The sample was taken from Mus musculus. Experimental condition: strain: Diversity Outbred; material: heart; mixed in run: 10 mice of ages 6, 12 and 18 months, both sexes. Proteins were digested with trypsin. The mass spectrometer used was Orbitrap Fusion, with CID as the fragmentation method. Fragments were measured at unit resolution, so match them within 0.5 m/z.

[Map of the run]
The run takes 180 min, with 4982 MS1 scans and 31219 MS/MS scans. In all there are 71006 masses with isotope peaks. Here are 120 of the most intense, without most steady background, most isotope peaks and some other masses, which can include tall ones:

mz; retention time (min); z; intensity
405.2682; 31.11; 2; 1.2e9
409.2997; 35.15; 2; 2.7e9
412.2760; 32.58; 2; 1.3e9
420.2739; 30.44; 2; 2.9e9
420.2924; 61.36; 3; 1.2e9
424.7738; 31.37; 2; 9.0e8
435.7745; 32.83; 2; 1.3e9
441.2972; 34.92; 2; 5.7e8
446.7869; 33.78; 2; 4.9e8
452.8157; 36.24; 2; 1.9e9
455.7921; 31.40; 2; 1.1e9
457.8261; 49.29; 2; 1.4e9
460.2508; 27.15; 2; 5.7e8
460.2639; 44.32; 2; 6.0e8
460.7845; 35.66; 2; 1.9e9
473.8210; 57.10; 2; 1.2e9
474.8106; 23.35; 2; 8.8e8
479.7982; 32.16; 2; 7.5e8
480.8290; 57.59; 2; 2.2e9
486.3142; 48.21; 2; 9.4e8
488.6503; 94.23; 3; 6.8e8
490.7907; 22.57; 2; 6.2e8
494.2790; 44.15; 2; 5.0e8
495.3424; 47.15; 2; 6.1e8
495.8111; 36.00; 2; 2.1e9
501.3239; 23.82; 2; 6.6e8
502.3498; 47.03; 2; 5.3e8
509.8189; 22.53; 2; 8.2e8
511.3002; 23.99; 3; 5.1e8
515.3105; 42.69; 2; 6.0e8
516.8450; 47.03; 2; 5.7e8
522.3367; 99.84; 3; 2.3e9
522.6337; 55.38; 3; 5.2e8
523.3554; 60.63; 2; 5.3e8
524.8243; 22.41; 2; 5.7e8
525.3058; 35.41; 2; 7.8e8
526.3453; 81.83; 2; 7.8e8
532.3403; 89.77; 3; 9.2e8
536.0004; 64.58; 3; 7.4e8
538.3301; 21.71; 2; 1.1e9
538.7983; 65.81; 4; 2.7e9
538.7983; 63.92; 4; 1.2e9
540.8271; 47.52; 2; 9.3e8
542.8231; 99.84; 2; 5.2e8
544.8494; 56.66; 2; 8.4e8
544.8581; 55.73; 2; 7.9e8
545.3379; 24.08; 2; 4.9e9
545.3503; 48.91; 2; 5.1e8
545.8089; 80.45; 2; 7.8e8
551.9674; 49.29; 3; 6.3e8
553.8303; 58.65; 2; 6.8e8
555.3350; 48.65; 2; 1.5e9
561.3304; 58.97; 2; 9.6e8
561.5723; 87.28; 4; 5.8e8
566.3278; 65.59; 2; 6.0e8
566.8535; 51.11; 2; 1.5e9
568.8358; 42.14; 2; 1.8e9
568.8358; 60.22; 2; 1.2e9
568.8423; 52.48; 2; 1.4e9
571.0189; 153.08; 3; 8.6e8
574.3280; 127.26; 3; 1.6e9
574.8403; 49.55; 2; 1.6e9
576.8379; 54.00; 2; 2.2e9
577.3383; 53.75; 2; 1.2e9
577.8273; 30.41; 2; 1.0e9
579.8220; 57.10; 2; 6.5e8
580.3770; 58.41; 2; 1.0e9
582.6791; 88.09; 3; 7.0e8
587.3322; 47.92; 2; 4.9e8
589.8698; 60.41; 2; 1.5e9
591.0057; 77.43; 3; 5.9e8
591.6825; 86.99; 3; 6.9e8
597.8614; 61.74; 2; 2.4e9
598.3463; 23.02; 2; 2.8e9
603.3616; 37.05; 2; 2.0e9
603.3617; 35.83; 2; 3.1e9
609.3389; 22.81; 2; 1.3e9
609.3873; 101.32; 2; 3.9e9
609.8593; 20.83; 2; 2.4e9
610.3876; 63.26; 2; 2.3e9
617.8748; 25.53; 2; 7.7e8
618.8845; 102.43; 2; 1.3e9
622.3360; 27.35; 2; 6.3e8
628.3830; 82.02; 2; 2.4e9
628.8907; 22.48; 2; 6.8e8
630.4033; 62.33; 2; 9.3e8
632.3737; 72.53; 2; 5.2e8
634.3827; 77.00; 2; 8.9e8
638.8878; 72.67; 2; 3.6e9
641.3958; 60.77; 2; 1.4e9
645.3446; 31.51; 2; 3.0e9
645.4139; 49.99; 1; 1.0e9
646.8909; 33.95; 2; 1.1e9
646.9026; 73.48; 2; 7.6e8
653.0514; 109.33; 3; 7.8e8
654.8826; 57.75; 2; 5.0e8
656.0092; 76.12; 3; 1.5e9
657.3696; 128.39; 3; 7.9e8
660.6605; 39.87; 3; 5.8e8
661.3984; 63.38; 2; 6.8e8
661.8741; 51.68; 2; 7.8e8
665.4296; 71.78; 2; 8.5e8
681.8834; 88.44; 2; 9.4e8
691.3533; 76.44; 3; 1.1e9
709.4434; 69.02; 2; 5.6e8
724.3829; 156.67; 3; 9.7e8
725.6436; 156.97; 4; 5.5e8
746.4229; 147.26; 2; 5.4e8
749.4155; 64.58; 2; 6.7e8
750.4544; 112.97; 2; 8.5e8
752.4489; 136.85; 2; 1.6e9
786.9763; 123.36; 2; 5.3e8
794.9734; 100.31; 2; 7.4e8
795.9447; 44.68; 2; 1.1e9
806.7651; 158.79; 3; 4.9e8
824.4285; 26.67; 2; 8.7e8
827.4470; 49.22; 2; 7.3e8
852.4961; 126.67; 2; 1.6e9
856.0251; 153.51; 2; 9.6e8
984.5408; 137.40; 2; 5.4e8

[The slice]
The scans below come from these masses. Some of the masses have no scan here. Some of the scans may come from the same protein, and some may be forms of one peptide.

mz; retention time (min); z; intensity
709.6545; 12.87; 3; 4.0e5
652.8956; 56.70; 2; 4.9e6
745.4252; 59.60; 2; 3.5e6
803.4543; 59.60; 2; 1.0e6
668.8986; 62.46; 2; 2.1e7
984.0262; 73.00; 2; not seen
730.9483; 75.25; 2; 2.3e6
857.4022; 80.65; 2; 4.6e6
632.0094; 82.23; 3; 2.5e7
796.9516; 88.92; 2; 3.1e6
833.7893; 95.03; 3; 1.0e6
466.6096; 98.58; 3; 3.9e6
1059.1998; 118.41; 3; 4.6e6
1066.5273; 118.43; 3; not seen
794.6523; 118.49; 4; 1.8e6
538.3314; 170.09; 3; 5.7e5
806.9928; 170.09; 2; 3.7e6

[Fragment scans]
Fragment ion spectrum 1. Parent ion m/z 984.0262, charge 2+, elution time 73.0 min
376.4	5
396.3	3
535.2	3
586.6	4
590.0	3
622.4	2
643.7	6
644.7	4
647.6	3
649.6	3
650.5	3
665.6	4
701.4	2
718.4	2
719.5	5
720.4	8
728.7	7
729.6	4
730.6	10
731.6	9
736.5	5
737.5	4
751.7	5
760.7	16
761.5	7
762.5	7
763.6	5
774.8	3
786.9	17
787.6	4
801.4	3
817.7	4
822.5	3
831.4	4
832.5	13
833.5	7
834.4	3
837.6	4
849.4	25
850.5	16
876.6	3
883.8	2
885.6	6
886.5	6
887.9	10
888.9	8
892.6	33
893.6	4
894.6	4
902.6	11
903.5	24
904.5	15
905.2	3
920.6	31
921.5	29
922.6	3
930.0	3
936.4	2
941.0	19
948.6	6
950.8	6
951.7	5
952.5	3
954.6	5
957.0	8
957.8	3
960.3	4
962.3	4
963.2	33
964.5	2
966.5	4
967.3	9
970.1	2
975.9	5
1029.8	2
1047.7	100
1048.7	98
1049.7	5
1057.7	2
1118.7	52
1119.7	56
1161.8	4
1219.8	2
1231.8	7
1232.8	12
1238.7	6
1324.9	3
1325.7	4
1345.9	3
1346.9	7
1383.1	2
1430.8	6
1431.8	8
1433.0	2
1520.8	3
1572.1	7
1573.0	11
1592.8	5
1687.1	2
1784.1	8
Possible identities:
#1 SPPNPENIAPGYSGPLK[TMT6plex] (0.99)
Protein: Myozenin-2 (Myoz2, Q9JJW5)
Identified fragments: 376.4 is y1+, 396.3 is b4+, 586.6 is y3+, 622.4 is b6+, 643.7 is y4+, 718.4 is b7-H2O+, 719.5 is b7-NH3+, 730.6 is y5+, 736.5 is b7+, 786.9 is y13++, 831.4 is b8-H2O+, 832.5 is b8-NH3+, 833.5 is b8-NH3+ M+1, 849.4 is b8+, 850.5 is b8+ M+1, 876.6 is y6-NH3+, 893.6 is y6+, 902.6 is b9-H2O+, 903.5 is b9-NH3+, 904.5 is b9-NH3+ M+1, 920.6 is b9+, 950.8 is y7+, 951.7 is y7+ M+1, 1047.7 is y8+, 1118.7 is y9+, 1231.8 is y10+, 1345.9 is y11+, 1572.1 is y13+

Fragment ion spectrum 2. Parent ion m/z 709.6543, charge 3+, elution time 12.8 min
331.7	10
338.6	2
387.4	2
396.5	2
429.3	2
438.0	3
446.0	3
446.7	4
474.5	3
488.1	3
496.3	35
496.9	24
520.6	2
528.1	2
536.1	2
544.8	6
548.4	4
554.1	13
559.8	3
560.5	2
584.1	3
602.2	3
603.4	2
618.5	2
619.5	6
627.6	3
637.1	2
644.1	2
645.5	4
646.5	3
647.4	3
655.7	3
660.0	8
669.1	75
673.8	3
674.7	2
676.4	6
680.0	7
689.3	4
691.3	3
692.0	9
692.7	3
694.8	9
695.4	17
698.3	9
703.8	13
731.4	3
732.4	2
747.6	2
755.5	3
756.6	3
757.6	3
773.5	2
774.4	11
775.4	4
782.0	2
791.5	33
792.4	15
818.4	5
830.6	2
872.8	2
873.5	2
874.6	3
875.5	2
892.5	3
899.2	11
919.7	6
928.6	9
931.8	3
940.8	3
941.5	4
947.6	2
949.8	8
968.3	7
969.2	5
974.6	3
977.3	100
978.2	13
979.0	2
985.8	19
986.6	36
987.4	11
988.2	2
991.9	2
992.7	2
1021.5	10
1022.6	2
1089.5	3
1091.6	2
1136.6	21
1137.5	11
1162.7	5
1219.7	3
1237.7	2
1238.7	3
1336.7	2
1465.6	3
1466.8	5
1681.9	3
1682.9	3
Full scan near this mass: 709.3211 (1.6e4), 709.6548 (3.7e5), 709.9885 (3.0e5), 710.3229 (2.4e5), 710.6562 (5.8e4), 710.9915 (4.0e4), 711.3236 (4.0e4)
Possible identities:
#1 [TMT6plex]-TGC[Carbamidomethyl]QDTEDTVESERDR (0.99)
Protein: Leucine-rich repeat-containing protein 2 (Lrrc2, Q8VDB8)
Identified fragments: 429.3 is y3-NH3+, 496.3 is y8++, 548.4 is b3+, 554.1 is y9++, 618.5 is y10++, 619.5 is b9++, 645.5 is y5-NH3+, 660.0 is b10-H2O++ or y11-H2O++, 669.1 is y11++ or b10++, 676.4 is b4+, 703.8 is prec-H2O+++, 774.4 is b5-NH3+ or y6-NH3+, 791.5 is y6+ or b5+, 874.6 is b6-H2O+, 892.5 is b6+, 899.2 is y15++, 919.7 is b14++, 974.6 is y8-NH3+, 977.3 is b15++, 1021.5 is b7+, 1022.6 is b7+ M+1, 1136.6 is b8+, 1137.5 is b8+ M+1, 1237.7 is b9+, 1681.9 is b13+, 1682.9 is b13+ M+1

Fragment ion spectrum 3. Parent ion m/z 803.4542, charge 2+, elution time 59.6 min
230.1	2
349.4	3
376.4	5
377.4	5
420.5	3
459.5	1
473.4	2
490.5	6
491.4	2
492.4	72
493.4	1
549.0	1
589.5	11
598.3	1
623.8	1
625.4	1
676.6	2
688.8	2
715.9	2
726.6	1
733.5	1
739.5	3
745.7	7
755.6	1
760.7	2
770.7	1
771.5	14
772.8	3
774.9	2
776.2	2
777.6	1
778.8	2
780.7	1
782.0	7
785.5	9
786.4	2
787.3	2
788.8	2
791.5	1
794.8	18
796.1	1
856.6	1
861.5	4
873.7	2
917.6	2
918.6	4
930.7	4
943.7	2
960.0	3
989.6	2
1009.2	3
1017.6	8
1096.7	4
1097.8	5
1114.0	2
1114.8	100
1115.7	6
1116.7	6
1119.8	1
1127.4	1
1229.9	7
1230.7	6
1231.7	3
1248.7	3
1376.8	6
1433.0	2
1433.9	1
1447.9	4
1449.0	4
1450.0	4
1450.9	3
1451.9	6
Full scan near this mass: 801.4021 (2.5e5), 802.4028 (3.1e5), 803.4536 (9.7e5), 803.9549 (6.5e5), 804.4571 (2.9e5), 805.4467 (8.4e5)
Possible identities:
#1 [TMT6plex]-FDPSGQGVVNK[TMT6plex] (0.99)
Protein: Myosin regulatory light chain 2, atrial isoform (Myl7, Q9QVP4)
Identified fragments: 349.4 is a1+, 376.4 is y1+, 377.4 is b1+, 490.5 is y2+, 491.4 is y2+ M+1, 492.4 is b2+, 493.4 is b2+ M+1, 589.5 is y3+ or b3+, 733.5 is b5+, 745.7 is y5+, 794.8 is prec-H2O++, 861.5 is b6+, 873.7 is y6+, 918.6 is b7+, 930.7 is y7+, 989.6 is a8+, 1096.7 is y9-H2O+, 1097.8 is y9-NH3+, 1114.8 is y9+, 1115.7 is y9+ M+1, 1229.9 is y10+, 1230.7 is b10+, 1231.7 is b10+ M+1

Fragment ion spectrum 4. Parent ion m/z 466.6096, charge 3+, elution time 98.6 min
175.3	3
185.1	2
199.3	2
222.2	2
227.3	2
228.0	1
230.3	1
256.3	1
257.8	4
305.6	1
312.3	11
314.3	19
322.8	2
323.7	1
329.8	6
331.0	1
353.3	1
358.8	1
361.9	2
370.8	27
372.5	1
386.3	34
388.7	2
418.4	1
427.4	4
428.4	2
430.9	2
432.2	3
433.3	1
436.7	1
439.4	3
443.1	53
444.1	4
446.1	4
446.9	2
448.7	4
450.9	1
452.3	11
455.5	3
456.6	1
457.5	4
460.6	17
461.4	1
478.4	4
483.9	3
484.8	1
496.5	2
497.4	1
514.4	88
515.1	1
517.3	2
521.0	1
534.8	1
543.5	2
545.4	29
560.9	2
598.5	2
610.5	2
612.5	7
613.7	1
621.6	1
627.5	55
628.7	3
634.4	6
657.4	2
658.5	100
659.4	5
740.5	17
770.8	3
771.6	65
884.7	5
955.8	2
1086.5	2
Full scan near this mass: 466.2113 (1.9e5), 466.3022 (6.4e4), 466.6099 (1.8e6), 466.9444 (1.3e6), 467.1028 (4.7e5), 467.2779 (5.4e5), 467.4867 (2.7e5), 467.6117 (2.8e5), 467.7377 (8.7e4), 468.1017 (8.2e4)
Possible identities:
#1 [TMT6plex]-SDIIILAMHR (0.99)
Protein: Metalloreductase STEAP4 (Steap4, Q923B6)
Identified fragments: 175.3 is y1+, 257.8 is y4++, 312.3 is y2+, 314.3 is y5++, 370.8 is y6++, 386.3 is b5++, 427.4 is y7++, 432.2 is b2+, 443.1 is b6++, 460.6 is prec-H2O+++, 478.4 is b7++, 483.9 is y8++, 514.4 is y4+, 545.4 is b3+, 612.5 is b9++, 627.5 is y5+, 628.7 is y5+ M+1, 658.5 is b4+, 659.4 is b4+ M+1, 740.5 is y6+, 771.6 is b5+, 884.7 is b6+, 955.8 is b7+

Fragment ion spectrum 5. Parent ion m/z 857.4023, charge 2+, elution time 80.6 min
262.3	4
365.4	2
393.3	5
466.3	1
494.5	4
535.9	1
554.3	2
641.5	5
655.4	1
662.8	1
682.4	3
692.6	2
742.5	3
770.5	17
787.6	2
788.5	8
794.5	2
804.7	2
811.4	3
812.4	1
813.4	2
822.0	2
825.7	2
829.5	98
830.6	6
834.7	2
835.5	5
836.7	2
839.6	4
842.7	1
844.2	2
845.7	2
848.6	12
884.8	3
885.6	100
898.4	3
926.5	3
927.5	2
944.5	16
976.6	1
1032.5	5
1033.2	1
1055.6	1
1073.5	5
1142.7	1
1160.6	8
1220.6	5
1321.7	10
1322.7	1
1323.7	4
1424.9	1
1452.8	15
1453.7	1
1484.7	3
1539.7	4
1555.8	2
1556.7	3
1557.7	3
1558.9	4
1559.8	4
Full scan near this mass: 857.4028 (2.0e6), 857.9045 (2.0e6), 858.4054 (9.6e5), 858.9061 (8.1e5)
Possible identities:
#1 [TMT6plex]-YTFEN[Deamidated]FQYESR (0.99)
Protein: Myozenin-2 (Myoz2, Q9JJW5)
Identified fragments: 262.3 is y2+, 393.3 is b1+, 494.5 is b2+, 554.3 is y4+, 641.5 is b3+, 682.4 is y5+, 742.5 is a4+, 770.5 is b4+, 811.4 is y6-H2O+, 829.5 is y6+, 830.6 is y6+ M+1, 848.6 is prec-H2O++, 885.6 is b5+, 926.5 is y7-H2O+, 944.5 is y7+, 1032.5 is b6+, 1073.5 is y8+, 1160.6 is b7+, 1220.6 is y9+, 1321.7 is y10+, 1322.7 is y10+ M+1, 1323.7 is b8+, 1452.8 is b9+, 1453.7 is b9+ M+1, 1539.7 is b10+

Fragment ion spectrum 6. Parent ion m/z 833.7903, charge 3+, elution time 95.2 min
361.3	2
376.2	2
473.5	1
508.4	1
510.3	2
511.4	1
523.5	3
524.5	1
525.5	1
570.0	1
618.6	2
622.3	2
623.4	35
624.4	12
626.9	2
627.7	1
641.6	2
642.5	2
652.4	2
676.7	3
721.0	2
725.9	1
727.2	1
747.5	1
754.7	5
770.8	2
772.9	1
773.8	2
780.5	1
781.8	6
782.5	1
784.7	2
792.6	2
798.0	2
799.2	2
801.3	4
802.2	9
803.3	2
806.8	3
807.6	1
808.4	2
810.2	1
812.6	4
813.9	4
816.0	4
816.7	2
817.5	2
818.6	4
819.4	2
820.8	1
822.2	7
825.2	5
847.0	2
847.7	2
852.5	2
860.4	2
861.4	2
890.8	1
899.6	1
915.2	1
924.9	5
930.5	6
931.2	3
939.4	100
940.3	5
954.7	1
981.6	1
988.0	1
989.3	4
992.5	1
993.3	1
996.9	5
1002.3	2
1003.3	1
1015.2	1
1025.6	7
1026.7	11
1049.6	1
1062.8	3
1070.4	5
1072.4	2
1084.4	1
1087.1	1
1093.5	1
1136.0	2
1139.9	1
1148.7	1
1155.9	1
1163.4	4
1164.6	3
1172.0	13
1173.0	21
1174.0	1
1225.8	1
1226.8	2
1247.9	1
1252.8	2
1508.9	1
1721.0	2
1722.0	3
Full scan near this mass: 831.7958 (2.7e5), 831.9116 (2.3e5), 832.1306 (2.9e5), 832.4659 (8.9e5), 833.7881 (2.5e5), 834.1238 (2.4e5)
Possible identities:
#1 [TMT6plex]-MFDPSGQGVVNK[TMT6plex]EEFK[TMT6plex] (0.99)
Protein: Myosin regulatory light chain 2, atrial isoform (Myl7, Q9QVP4)
Identified fragments: 361.3 is b1+, 376.2 is y1+, 523.5 is y2+, 524.5 is y2+ M+1, 623.4 is b3+, 626.9 is y6++, 676.7 is y7++, 754.7 is y9++, 818.6 is y10++, 939.4 is y13++, 989.3 is b14++, 1062.8 is b15++, 1070.4 is y15++, 1252.8 is y6+

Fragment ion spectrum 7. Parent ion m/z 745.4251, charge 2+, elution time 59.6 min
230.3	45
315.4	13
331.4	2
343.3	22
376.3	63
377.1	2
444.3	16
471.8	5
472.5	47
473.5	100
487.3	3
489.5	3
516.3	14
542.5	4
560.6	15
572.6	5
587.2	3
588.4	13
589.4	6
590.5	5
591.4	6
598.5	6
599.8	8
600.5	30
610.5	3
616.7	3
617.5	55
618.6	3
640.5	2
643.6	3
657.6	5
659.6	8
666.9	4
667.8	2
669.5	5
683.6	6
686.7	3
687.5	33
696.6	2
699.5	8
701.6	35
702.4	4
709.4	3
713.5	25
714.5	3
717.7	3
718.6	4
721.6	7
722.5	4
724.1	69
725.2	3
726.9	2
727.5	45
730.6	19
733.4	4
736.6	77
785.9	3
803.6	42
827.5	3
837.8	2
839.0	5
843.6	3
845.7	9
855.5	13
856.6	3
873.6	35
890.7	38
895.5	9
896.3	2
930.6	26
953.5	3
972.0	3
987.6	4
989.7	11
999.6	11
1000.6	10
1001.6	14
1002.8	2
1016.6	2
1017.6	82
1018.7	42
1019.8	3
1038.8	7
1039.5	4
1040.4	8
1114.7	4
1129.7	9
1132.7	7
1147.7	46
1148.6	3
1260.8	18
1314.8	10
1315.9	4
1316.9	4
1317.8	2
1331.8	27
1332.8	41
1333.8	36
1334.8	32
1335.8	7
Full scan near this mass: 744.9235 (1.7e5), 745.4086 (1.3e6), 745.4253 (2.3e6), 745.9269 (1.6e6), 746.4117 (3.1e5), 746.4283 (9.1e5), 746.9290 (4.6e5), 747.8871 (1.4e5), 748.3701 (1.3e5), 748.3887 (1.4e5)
Possible identities:
#1 [TMT6plex]-IEQSWGSPK[TMT6plex] (0.99)
Protein: 60 kDa heat shock protein, mitochondrial (Hspd1, P63038)
Identified fragments: 315.4 is a1+, 343.3 is b1+, 376.3 is y1+, 444.3 is a2+, 472.5 is b2+, 473.5 is y2+, 542.5 is y3-H2O+, 560.6 is y3+, 572.6 is a3+, 600.5 is b3+, 617.5 is y4+, 618.6 is y4+ M+1, 669.5 is b4-H2O+, 687.5 is b4+, 736.6 is prec-H2O++, 803.6 is y5+, 855.5 is b5-H2O+, 873.6 is b5+, 890.7 is y6+, 930.6 is b6+, 989.7 is a7+, 999.6 is b7-H2O+, 1001.6 is y7-NH3+, 1002.8 is y7-NH3+ M+1, 1017.6 is b7+, 1018.7 is y7+, 1019.8 is y7+ M+1, 1114.7 is b8+, 1129.7 is y8-H2O+, 1147.7 is y8+, 1148.6 is y8+ M+1

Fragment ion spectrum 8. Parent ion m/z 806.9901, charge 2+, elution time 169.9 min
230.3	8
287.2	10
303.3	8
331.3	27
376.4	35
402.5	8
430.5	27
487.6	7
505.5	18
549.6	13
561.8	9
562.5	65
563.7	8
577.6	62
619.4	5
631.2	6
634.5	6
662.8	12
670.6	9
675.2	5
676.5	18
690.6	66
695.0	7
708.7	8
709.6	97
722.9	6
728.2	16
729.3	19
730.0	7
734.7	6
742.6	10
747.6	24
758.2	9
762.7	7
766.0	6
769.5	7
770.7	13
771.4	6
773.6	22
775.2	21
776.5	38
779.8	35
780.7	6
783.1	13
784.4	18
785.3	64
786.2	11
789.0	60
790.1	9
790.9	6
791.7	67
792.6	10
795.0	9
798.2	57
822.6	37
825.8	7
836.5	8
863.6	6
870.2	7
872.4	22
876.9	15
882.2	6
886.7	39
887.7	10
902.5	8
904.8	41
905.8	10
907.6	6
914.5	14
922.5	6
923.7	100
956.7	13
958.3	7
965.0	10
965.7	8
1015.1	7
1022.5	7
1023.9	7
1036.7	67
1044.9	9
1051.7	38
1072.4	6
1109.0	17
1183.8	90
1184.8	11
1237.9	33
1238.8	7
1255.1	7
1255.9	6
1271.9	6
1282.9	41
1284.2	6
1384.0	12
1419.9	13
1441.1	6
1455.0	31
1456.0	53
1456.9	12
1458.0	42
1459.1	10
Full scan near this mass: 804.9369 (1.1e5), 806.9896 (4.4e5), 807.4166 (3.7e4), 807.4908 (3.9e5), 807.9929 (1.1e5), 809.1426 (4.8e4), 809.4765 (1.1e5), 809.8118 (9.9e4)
Possible identities:
#1 [TMT6plex]-TVFLTLFGEK[TMT6plex] (0.99)
Protein: Myosin regulatory light chain 2, atrial isoform (Myl7, Q9QVP4)
Identified fragments: 303.3 is a1+, 331.3 is b1+, 376.4 is y1+, 402.5 is a2+, 430.5 is b2+, 487.6 is y2-H2O+, 505.5 is y2+, 549.6 is a3+, 562.5 is y3+, 563.7 is y3+ M+1, 577.6 is b3+, 690.6 is b4+, 709.6 is y4+, 773.6 is b5-H2O+, 791.7 is b5+, 792.6 is b5+ M+1, 798.2 is prec-H2O++, 822.6 is y5+, 886.7 is b6-H2O+, 887.7 is b6-H2O+ M+1, 904.8 is b6+, 905.8 is b6+ M+1, 923.7 is y6+, 1023.9 is a7+, 1036.7 is y7+, 1051.7 is b7+, 1183.8 is y8+, 1184.8 is y8+ M+1, 1237.9 is b9+, 1238.8 is b9+ M+1, 1282.9 is y9+

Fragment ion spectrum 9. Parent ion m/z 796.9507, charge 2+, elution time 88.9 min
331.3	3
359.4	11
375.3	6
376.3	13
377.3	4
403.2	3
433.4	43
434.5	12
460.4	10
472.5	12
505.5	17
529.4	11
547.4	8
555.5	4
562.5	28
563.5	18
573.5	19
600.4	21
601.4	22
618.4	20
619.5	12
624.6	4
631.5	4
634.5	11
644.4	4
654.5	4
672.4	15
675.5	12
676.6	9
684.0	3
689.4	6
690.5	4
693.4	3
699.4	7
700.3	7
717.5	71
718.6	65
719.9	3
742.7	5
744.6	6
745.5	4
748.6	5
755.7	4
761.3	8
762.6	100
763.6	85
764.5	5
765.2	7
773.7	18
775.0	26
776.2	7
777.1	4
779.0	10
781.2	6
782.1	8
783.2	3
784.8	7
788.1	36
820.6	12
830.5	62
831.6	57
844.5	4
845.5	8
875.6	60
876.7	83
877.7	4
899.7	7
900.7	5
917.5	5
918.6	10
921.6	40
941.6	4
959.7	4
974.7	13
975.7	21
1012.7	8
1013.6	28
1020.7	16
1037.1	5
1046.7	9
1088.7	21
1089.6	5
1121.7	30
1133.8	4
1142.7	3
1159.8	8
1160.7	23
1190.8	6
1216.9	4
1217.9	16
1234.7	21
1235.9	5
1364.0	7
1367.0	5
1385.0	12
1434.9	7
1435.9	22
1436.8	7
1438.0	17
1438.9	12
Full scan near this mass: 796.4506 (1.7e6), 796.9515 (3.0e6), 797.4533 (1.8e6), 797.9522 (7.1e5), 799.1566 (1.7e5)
Possible identities:
#1 [TMT6plex]-ELTVTWEEK[TMT6plex] (0.99)
Protein: Kinesin-like protein KIF13A (Kif13a, Q9EQW7)
Identified fragments: 331.3 is a1+, 359.4 is b1+, 376.3 is y1+, 377.3 is y1+ M+1, 472.5 is b2+, 505.5 is y2+, 555.5 is b3-H2O+, 573.5 is b3+, 634.5 is y3+, 654.5 is b4-H2O+, 672.4 is b4+, 755.7 is b5-H2O+, 773.7 is b5+, 788.1 is prec-H2O++, 820.6 is y4+, 921.6 is y5+, 941.6 is b6-H2O+, 959.7 is b6+, 1020.7 is y6+, 1088.7 is b7+, 1089.6 is b7+ M+1, 1121.7 is y7+, 1234.7 is y8+

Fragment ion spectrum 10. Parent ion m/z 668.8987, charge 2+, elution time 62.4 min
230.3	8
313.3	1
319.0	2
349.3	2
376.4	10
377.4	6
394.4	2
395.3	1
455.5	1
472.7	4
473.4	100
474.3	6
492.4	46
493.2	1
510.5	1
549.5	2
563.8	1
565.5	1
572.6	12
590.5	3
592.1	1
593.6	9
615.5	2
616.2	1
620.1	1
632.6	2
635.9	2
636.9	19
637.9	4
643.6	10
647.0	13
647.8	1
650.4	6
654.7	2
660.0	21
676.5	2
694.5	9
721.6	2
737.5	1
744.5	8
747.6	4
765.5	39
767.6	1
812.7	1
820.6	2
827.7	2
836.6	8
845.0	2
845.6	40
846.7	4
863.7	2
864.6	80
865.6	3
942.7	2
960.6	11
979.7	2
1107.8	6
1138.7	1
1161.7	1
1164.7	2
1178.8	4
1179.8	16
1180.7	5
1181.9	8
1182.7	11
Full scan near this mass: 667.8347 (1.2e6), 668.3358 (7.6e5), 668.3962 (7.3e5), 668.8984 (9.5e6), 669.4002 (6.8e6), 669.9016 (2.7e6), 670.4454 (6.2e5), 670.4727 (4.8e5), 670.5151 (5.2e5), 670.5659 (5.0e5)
Possible identities:
#1 [TMT6plex]-FN[Deamidated]TTAVPK[TMT6plex] (0.99)
Protein: Myozenin-2 (Myoz2, Q9JJW5)
Identified fragments: 376.4 is y1+, 473.4 is y2+, 492.4 is b2+, 493.2 is b2+ M+1, 572.6 is y3+, 593.6 is b3+, 643.6 is y4+, 660.0 is prec-H2O++, 694.5 is b4+, 744.5 is y5+, 747.6 is b5-H2O+, 765.5 is b5+, 836.6 is a6+, 845.6 is y6+, 864.6 is b6+, 865.6 is b6+ M+1, 960.6 is y7+

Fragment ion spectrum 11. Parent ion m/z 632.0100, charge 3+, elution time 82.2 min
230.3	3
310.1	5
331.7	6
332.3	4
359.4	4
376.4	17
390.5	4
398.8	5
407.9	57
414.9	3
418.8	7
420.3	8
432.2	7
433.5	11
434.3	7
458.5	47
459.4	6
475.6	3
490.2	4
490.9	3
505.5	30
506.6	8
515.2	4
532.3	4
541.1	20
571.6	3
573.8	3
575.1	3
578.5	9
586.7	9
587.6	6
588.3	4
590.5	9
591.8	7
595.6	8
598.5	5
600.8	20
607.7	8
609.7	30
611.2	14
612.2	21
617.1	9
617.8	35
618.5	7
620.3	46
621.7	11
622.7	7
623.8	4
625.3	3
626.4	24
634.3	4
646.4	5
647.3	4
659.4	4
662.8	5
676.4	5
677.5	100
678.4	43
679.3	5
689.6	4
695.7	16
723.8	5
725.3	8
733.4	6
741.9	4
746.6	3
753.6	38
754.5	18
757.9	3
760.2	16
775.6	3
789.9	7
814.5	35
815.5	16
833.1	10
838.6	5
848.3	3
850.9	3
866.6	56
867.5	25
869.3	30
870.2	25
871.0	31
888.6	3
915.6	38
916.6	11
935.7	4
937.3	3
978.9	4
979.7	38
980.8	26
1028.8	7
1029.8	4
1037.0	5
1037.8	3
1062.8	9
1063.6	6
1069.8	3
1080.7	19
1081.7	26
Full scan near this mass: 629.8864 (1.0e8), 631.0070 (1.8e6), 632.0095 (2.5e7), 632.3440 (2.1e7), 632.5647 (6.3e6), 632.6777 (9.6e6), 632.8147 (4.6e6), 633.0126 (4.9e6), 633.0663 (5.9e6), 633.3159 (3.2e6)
Possible identities:
#1 [TMT6plex]-SLC[Carbamidomethyl]YIITHGDEK[TMT6plex] (0.99)
Protein: Myosin regulatory light chain 2, atrial isoform (Myl7, Q9QVP4)
Identified fragments: 359.4 is y1-NH3+, 376.4 is y1+, 407.9 is y5++, 458.5 is y6++, 505.5 is y2+, 506.6 is y2+ M+1, 541.1 is b7++, 590.5 is b3+, 609.7 is b8++, 620.3 is y3+, 626.4 is prec-H2O+++, 659.4 is y4-H2O+, 677.5 is y4+, 678.4 is y4+ M+1, 695.7 is b10++, 753.6 is b4+, 754.5 is b4+ M+1, 760.2 is b11++, 814.5 is y5+, 815.5 is y5+ M+1, 866.6 is b5+, 867.5 is b5+ M+1, 915.6 is y6+, 916.6 is y6+ M+1, 979.7 is b6+, 980.8 is b6+ M+1, 1028.8 is y7+, 1029.8 is y7+ M+1, 1080.7 is b7+

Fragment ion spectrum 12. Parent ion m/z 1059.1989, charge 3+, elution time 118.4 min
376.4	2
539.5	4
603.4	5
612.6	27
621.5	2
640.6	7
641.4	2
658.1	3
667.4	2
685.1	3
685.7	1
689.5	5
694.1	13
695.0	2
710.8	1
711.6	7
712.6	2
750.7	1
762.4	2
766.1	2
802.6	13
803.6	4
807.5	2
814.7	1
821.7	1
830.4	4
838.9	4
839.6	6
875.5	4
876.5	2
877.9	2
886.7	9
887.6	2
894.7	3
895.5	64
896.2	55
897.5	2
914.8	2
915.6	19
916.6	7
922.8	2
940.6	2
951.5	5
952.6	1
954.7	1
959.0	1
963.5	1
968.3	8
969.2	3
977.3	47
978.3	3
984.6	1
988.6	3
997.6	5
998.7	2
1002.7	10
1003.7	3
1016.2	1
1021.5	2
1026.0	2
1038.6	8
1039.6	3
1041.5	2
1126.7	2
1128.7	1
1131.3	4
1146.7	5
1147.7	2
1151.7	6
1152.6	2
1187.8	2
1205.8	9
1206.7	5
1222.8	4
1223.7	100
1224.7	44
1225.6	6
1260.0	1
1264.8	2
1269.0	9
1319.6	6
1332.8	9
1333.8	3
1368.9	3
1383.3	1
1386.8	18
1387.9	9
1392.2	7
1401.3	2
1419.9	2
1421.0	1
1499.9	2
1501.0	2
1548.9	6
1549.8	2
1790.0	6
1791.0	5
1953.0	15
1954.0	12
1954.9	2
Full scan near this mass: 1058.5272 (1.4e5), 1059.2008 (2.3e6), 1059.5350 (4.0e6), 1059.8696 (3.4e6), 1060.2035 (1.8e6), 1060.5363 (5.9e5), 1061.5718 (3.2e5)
Possible identities:
#1 [TMT6plex]-ENSEILSGSWSEQLYPEGTQATYK[TMT6plex] (0.99)
Protein: Complement factor H (Cfh, P06909)
Identified fragments: 376.4 is y1+, 539.5 is y2+, 612.6 is y9++, 640.6 is y3+, 641.4 is y3+ M+1, 689.5 is b4+, 694.1 is y10++, 711.6 is y4+, 712.6 is y4+ M+1, 766.1 is b12-H2O++, 802.6 is b5+, 803.6 is b5+ M+1, 839.6 is y5+, 886.7 is b14-H2O++, 895.5 is b14++, 915.6 is b6+, 916.6 is b6+ M+1, 977.3 is b15++, 997.6 is y7+, 998.7 is y7+ M+1, 1002.7 is b7+, 1003.7 is b7+ M+1, 1126.7 is y8+, 1131.3 is y18++, 1146.7 is b9+, 1147.7 is b9+ M+1, 1205.8 is y9-H2O+, 1223.7 is y9+, 1224.7 is y9+ M+1, 1269.0 is b21++, 1332.8 is b10+, 1333.8 is b10+ M+1, 1368.9 is y10-H2O+, 1386.8 is y10+, 1387.9 is y10+ M+1, 1548.9 is b12+, 1549.8 is b12+ M+1, 1790.0 is b14+, 1791.0 is b14+ M+1, 1953.0 is b15+, 1954.0 is b15+ M+1

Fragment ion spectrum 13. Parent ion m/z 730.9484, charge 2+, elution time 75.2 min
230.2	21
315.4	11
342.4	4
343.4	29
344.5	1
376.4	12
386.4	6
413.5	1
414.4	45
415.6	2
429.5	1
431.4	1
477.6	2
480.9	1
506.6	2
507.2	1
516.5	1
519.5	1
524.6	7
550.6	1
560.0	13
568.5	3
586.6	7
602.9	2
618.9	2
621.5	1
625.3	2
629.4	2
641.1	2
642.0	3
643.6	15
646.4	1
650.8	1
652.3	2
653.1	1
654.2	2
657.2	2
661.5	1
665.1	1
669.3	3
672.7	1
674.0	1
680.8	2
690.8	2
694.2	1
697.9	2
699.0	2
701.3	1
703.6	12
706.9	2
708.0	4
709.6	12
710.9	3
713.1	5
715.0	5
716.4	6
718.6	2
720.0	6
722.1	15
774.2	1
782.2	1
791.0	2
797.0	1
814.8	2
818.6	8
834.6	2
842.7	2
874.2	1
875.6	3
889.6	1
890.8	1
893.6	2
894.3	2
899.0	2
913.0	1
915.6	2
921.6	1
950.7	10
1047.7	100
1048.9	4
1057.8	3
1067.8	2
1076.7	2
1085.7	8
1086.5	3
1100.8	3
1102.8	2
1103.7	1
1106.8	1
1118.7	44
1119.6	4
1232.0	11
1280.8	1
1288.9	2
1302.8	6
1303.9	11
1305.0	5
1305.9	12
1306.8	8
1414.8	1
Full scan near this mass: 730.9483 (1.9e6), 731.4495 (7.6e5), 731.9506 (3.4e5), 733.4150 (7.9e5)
Relative to scan 1, this peptide measures about 506.16 Da lighter. Recurring here: scan 1's y1+, y3+, y4+, y6+, y7+, y8+ and y9+. Moved by the same mass: that scan's b8+ to 343.4 (b1+ here), b9+ to 414.4 (b2+ here).
Possible identities:
#1 [TMT6plex]-IAPGYSGPLK[TMT6plex] (0.99)
Protein: Myozenin-2 (Myoz2, Q9JJW5)
Identified fragments: 315.4 is a1+, 343.4 is b1+, 376.4 is y1+, 386.4 is a2+, 414.4 is b2+, 415.6 is b2+ M+1, 524.6 is y8++, 560.0 is y9++, 586.6 is y3+, 643.6 is y4+, 703.6 is a5+, 722.1 is prec-H2O++, 818.6 is b6+, 893.6 is y6+, 950.7 is y7+, 1047.7 is y8+, 1057.8 is a9+, 1085.7 is b9+, 1100.8 is y9-H2O+, 1118.7 is y9+, 1119.6 is y9+ M+1

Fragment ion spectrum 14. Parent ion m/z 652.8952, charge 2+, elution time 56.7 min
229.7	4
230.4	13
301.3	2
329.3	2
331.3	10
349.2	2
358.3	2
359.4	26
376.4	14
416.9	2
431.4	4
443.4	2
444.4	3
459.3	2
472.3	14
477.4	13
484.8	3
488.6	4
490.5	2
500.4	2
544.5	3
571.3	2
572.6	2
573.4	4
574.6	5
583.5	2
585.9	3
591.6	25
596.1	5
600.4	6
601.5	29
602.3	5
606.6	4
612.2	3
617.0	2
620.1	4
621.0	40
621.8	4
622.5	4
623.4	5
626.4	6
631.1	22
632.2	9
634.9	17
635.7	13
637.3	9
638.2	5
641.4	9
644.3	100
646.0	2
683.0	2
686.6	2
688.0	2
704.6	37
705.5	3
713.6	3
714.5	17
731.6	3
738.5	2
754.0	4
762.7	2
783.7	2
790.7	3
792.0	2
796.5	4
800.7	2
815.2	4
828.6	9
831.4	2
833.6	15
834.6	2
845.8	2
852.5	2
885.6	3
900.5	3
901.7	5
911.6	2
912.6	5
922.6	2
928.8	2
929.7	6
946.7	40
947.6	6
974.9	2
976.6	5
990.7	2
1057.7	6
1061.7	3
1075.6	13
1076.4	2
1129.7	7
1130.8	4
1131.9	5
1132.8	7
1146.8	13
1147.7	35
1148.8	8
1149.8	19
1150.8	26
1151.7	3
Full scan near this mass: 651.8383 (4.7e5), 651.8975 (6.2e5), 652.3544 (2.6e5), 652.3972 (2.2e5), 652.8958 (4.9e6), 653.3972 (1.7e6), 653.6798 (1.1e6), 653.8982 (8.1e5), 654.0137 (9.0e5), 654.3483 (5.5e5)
Possible identities:
#1 [TMT6plex]-ELELNTK[TMT6plex] (0.99)
Protein: Kinesin-like protein KIF13A (Kif13a, Q9EQW7)
Identified fragments: 331.3 is a1+, 358.3 is y1-H2O+, 359.4 is b1+, 376.4 is y1+, 444.4 is a2+, 472.3 is b2+, 477.4 is y2+, 591.6 is y3+, 601.5 is b3+, 602.3 is b3+ M+1, 644.3 is prec-H2O++, 704.6 is y4+, 705.5 is y4+ M+1, 714.5 is b4+, 828.6 is b5+, 833.6 is y5+, 834.6 is y5+ M+1, 901.7 is a6+, 911.6 is b6-H2O+, 912.6 is b6-NH3+, 928.8 is y6-H2O+, 946.7 is y6+, 947.6 is y6+ M+1

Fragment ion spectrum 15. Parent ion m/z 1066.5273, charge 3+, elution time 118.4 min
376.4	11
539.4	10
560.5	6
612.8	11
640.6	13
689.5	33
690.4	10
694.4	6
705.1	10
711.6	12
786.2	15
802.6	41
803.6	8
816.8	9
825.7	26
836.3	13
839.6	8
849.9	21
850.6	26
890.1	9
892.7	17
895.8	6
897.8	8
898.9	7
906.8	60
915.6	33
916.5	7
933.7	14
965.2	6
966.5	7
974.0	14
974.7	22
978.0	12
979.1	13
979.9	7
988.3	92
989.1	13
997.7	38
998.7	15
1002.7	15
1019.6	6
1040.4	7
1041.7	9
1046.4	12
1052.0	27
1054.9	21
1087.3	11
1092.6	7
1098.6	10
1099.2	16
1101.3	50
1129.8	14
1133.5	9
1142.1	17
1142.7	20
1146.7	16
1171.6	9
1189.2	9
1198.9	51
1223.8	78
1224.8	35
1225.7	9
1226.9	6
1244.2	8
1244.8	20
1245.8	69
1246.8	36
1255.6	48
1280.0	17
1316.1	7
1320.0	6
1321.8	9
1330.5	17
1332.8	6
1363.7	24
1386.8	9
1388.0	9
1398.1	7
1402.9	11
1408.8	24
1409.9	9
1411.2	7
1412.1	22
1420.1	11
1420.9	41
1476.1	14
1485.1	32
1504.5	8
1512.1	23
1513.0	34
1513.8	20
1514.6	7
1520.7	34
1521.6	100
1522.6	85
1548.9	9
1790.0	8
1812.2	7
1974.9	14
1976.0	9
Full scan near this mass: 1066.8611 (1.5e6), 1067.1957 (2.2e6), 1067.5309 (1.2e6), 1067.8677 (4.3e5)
Possible identities: no reliable match

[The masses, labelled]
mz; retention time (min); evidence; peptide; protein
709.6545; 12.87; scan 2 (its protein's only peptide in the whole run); [TMT6plex]-TGC[Carbamidomethyl]QDTEDTVESERDR; Lrrc2 (rests on one peptide)
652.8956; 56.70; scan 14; [TMT6plex]-ELELNTK[TMT6plex]; Kif13a
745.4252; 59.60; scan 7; [TMT6plex]-IEQSWGSPK[TMT6plex]; Hspd1
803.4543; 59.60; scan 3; [TMT6plex]-FDPSGQGVVNK[TMT6plex]; Myl7
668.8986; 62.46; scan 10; [TMT6plex]-FN[Deamidated]TTAVPK[TMT6plex]; Myoz2
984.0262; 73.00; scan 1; SPPNPENIAPGYSGPLK[TMT6plex]; Myoz2
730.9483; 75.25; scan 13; [TMT6plex]-IAPGYSGPLK[TMT6plex]; Myoz2
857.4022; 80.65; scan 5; [TMT6plex]-YTFEN[Deamidated]FQYESR; Myoz2
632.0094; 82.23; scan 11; [TMT6plex]-SLC[Carbamidomethyl]YIITHGDEK[TMT6plex]; Myl7
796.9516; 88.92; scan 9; [TMT6plex]-ELTVTWEEK[TMT6plex]; Kif13a
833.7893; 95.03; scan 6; [TMT6plex]-MFDPSGQGVVNK[TMT6plex]EEFK[TMT6plex]; Myl7
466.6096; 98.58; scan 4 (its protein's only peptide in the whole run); [TMT6plex]-SDIIILAMHR; Steap4 (rests on one peptide)
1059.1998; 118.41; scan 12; [TMT6plex]-ENSEILSGSWSEQLYPEGTQATYK[TMT6plex]; Cfh
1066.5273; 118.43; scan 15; unknown; -
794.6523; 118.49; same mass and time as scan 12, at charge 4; [TMT6plex]-ENSEILSGSWSEQLYPEGTQATYK[TMT6plex]; Cfh
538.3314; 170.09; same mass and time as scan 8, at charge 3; [TMT6plex]-TVFLTLFGEK[TMT6plex]; Myl7
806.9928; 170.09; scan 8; [TMT6plex]-TVFLTLFGEK[TMT6plex]; Myl7

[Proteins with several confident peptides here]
- Scans 1, 5, 10 and 13: 4 peptides of Myozenin-2 (Myoz2, Q9JJW5). These scans cover residues 68-78, 116-132 and 139-146 of its 264 residues.
- Scans 3, 6, 8 and 11: 4 peptides of Myosin regulatory light chain 2, atrial isoform (Myl7, Q9QVP4). These scans cover residues 88-97, 113-128 and 162-173 of its 175 residues.
- Scans 9 and 14: 2 peptides of Kinesin-like protein KIF13A (Kif13a, Q9EQW7). These scans cover residues 19-25 and 405-413 of its 1749 residues.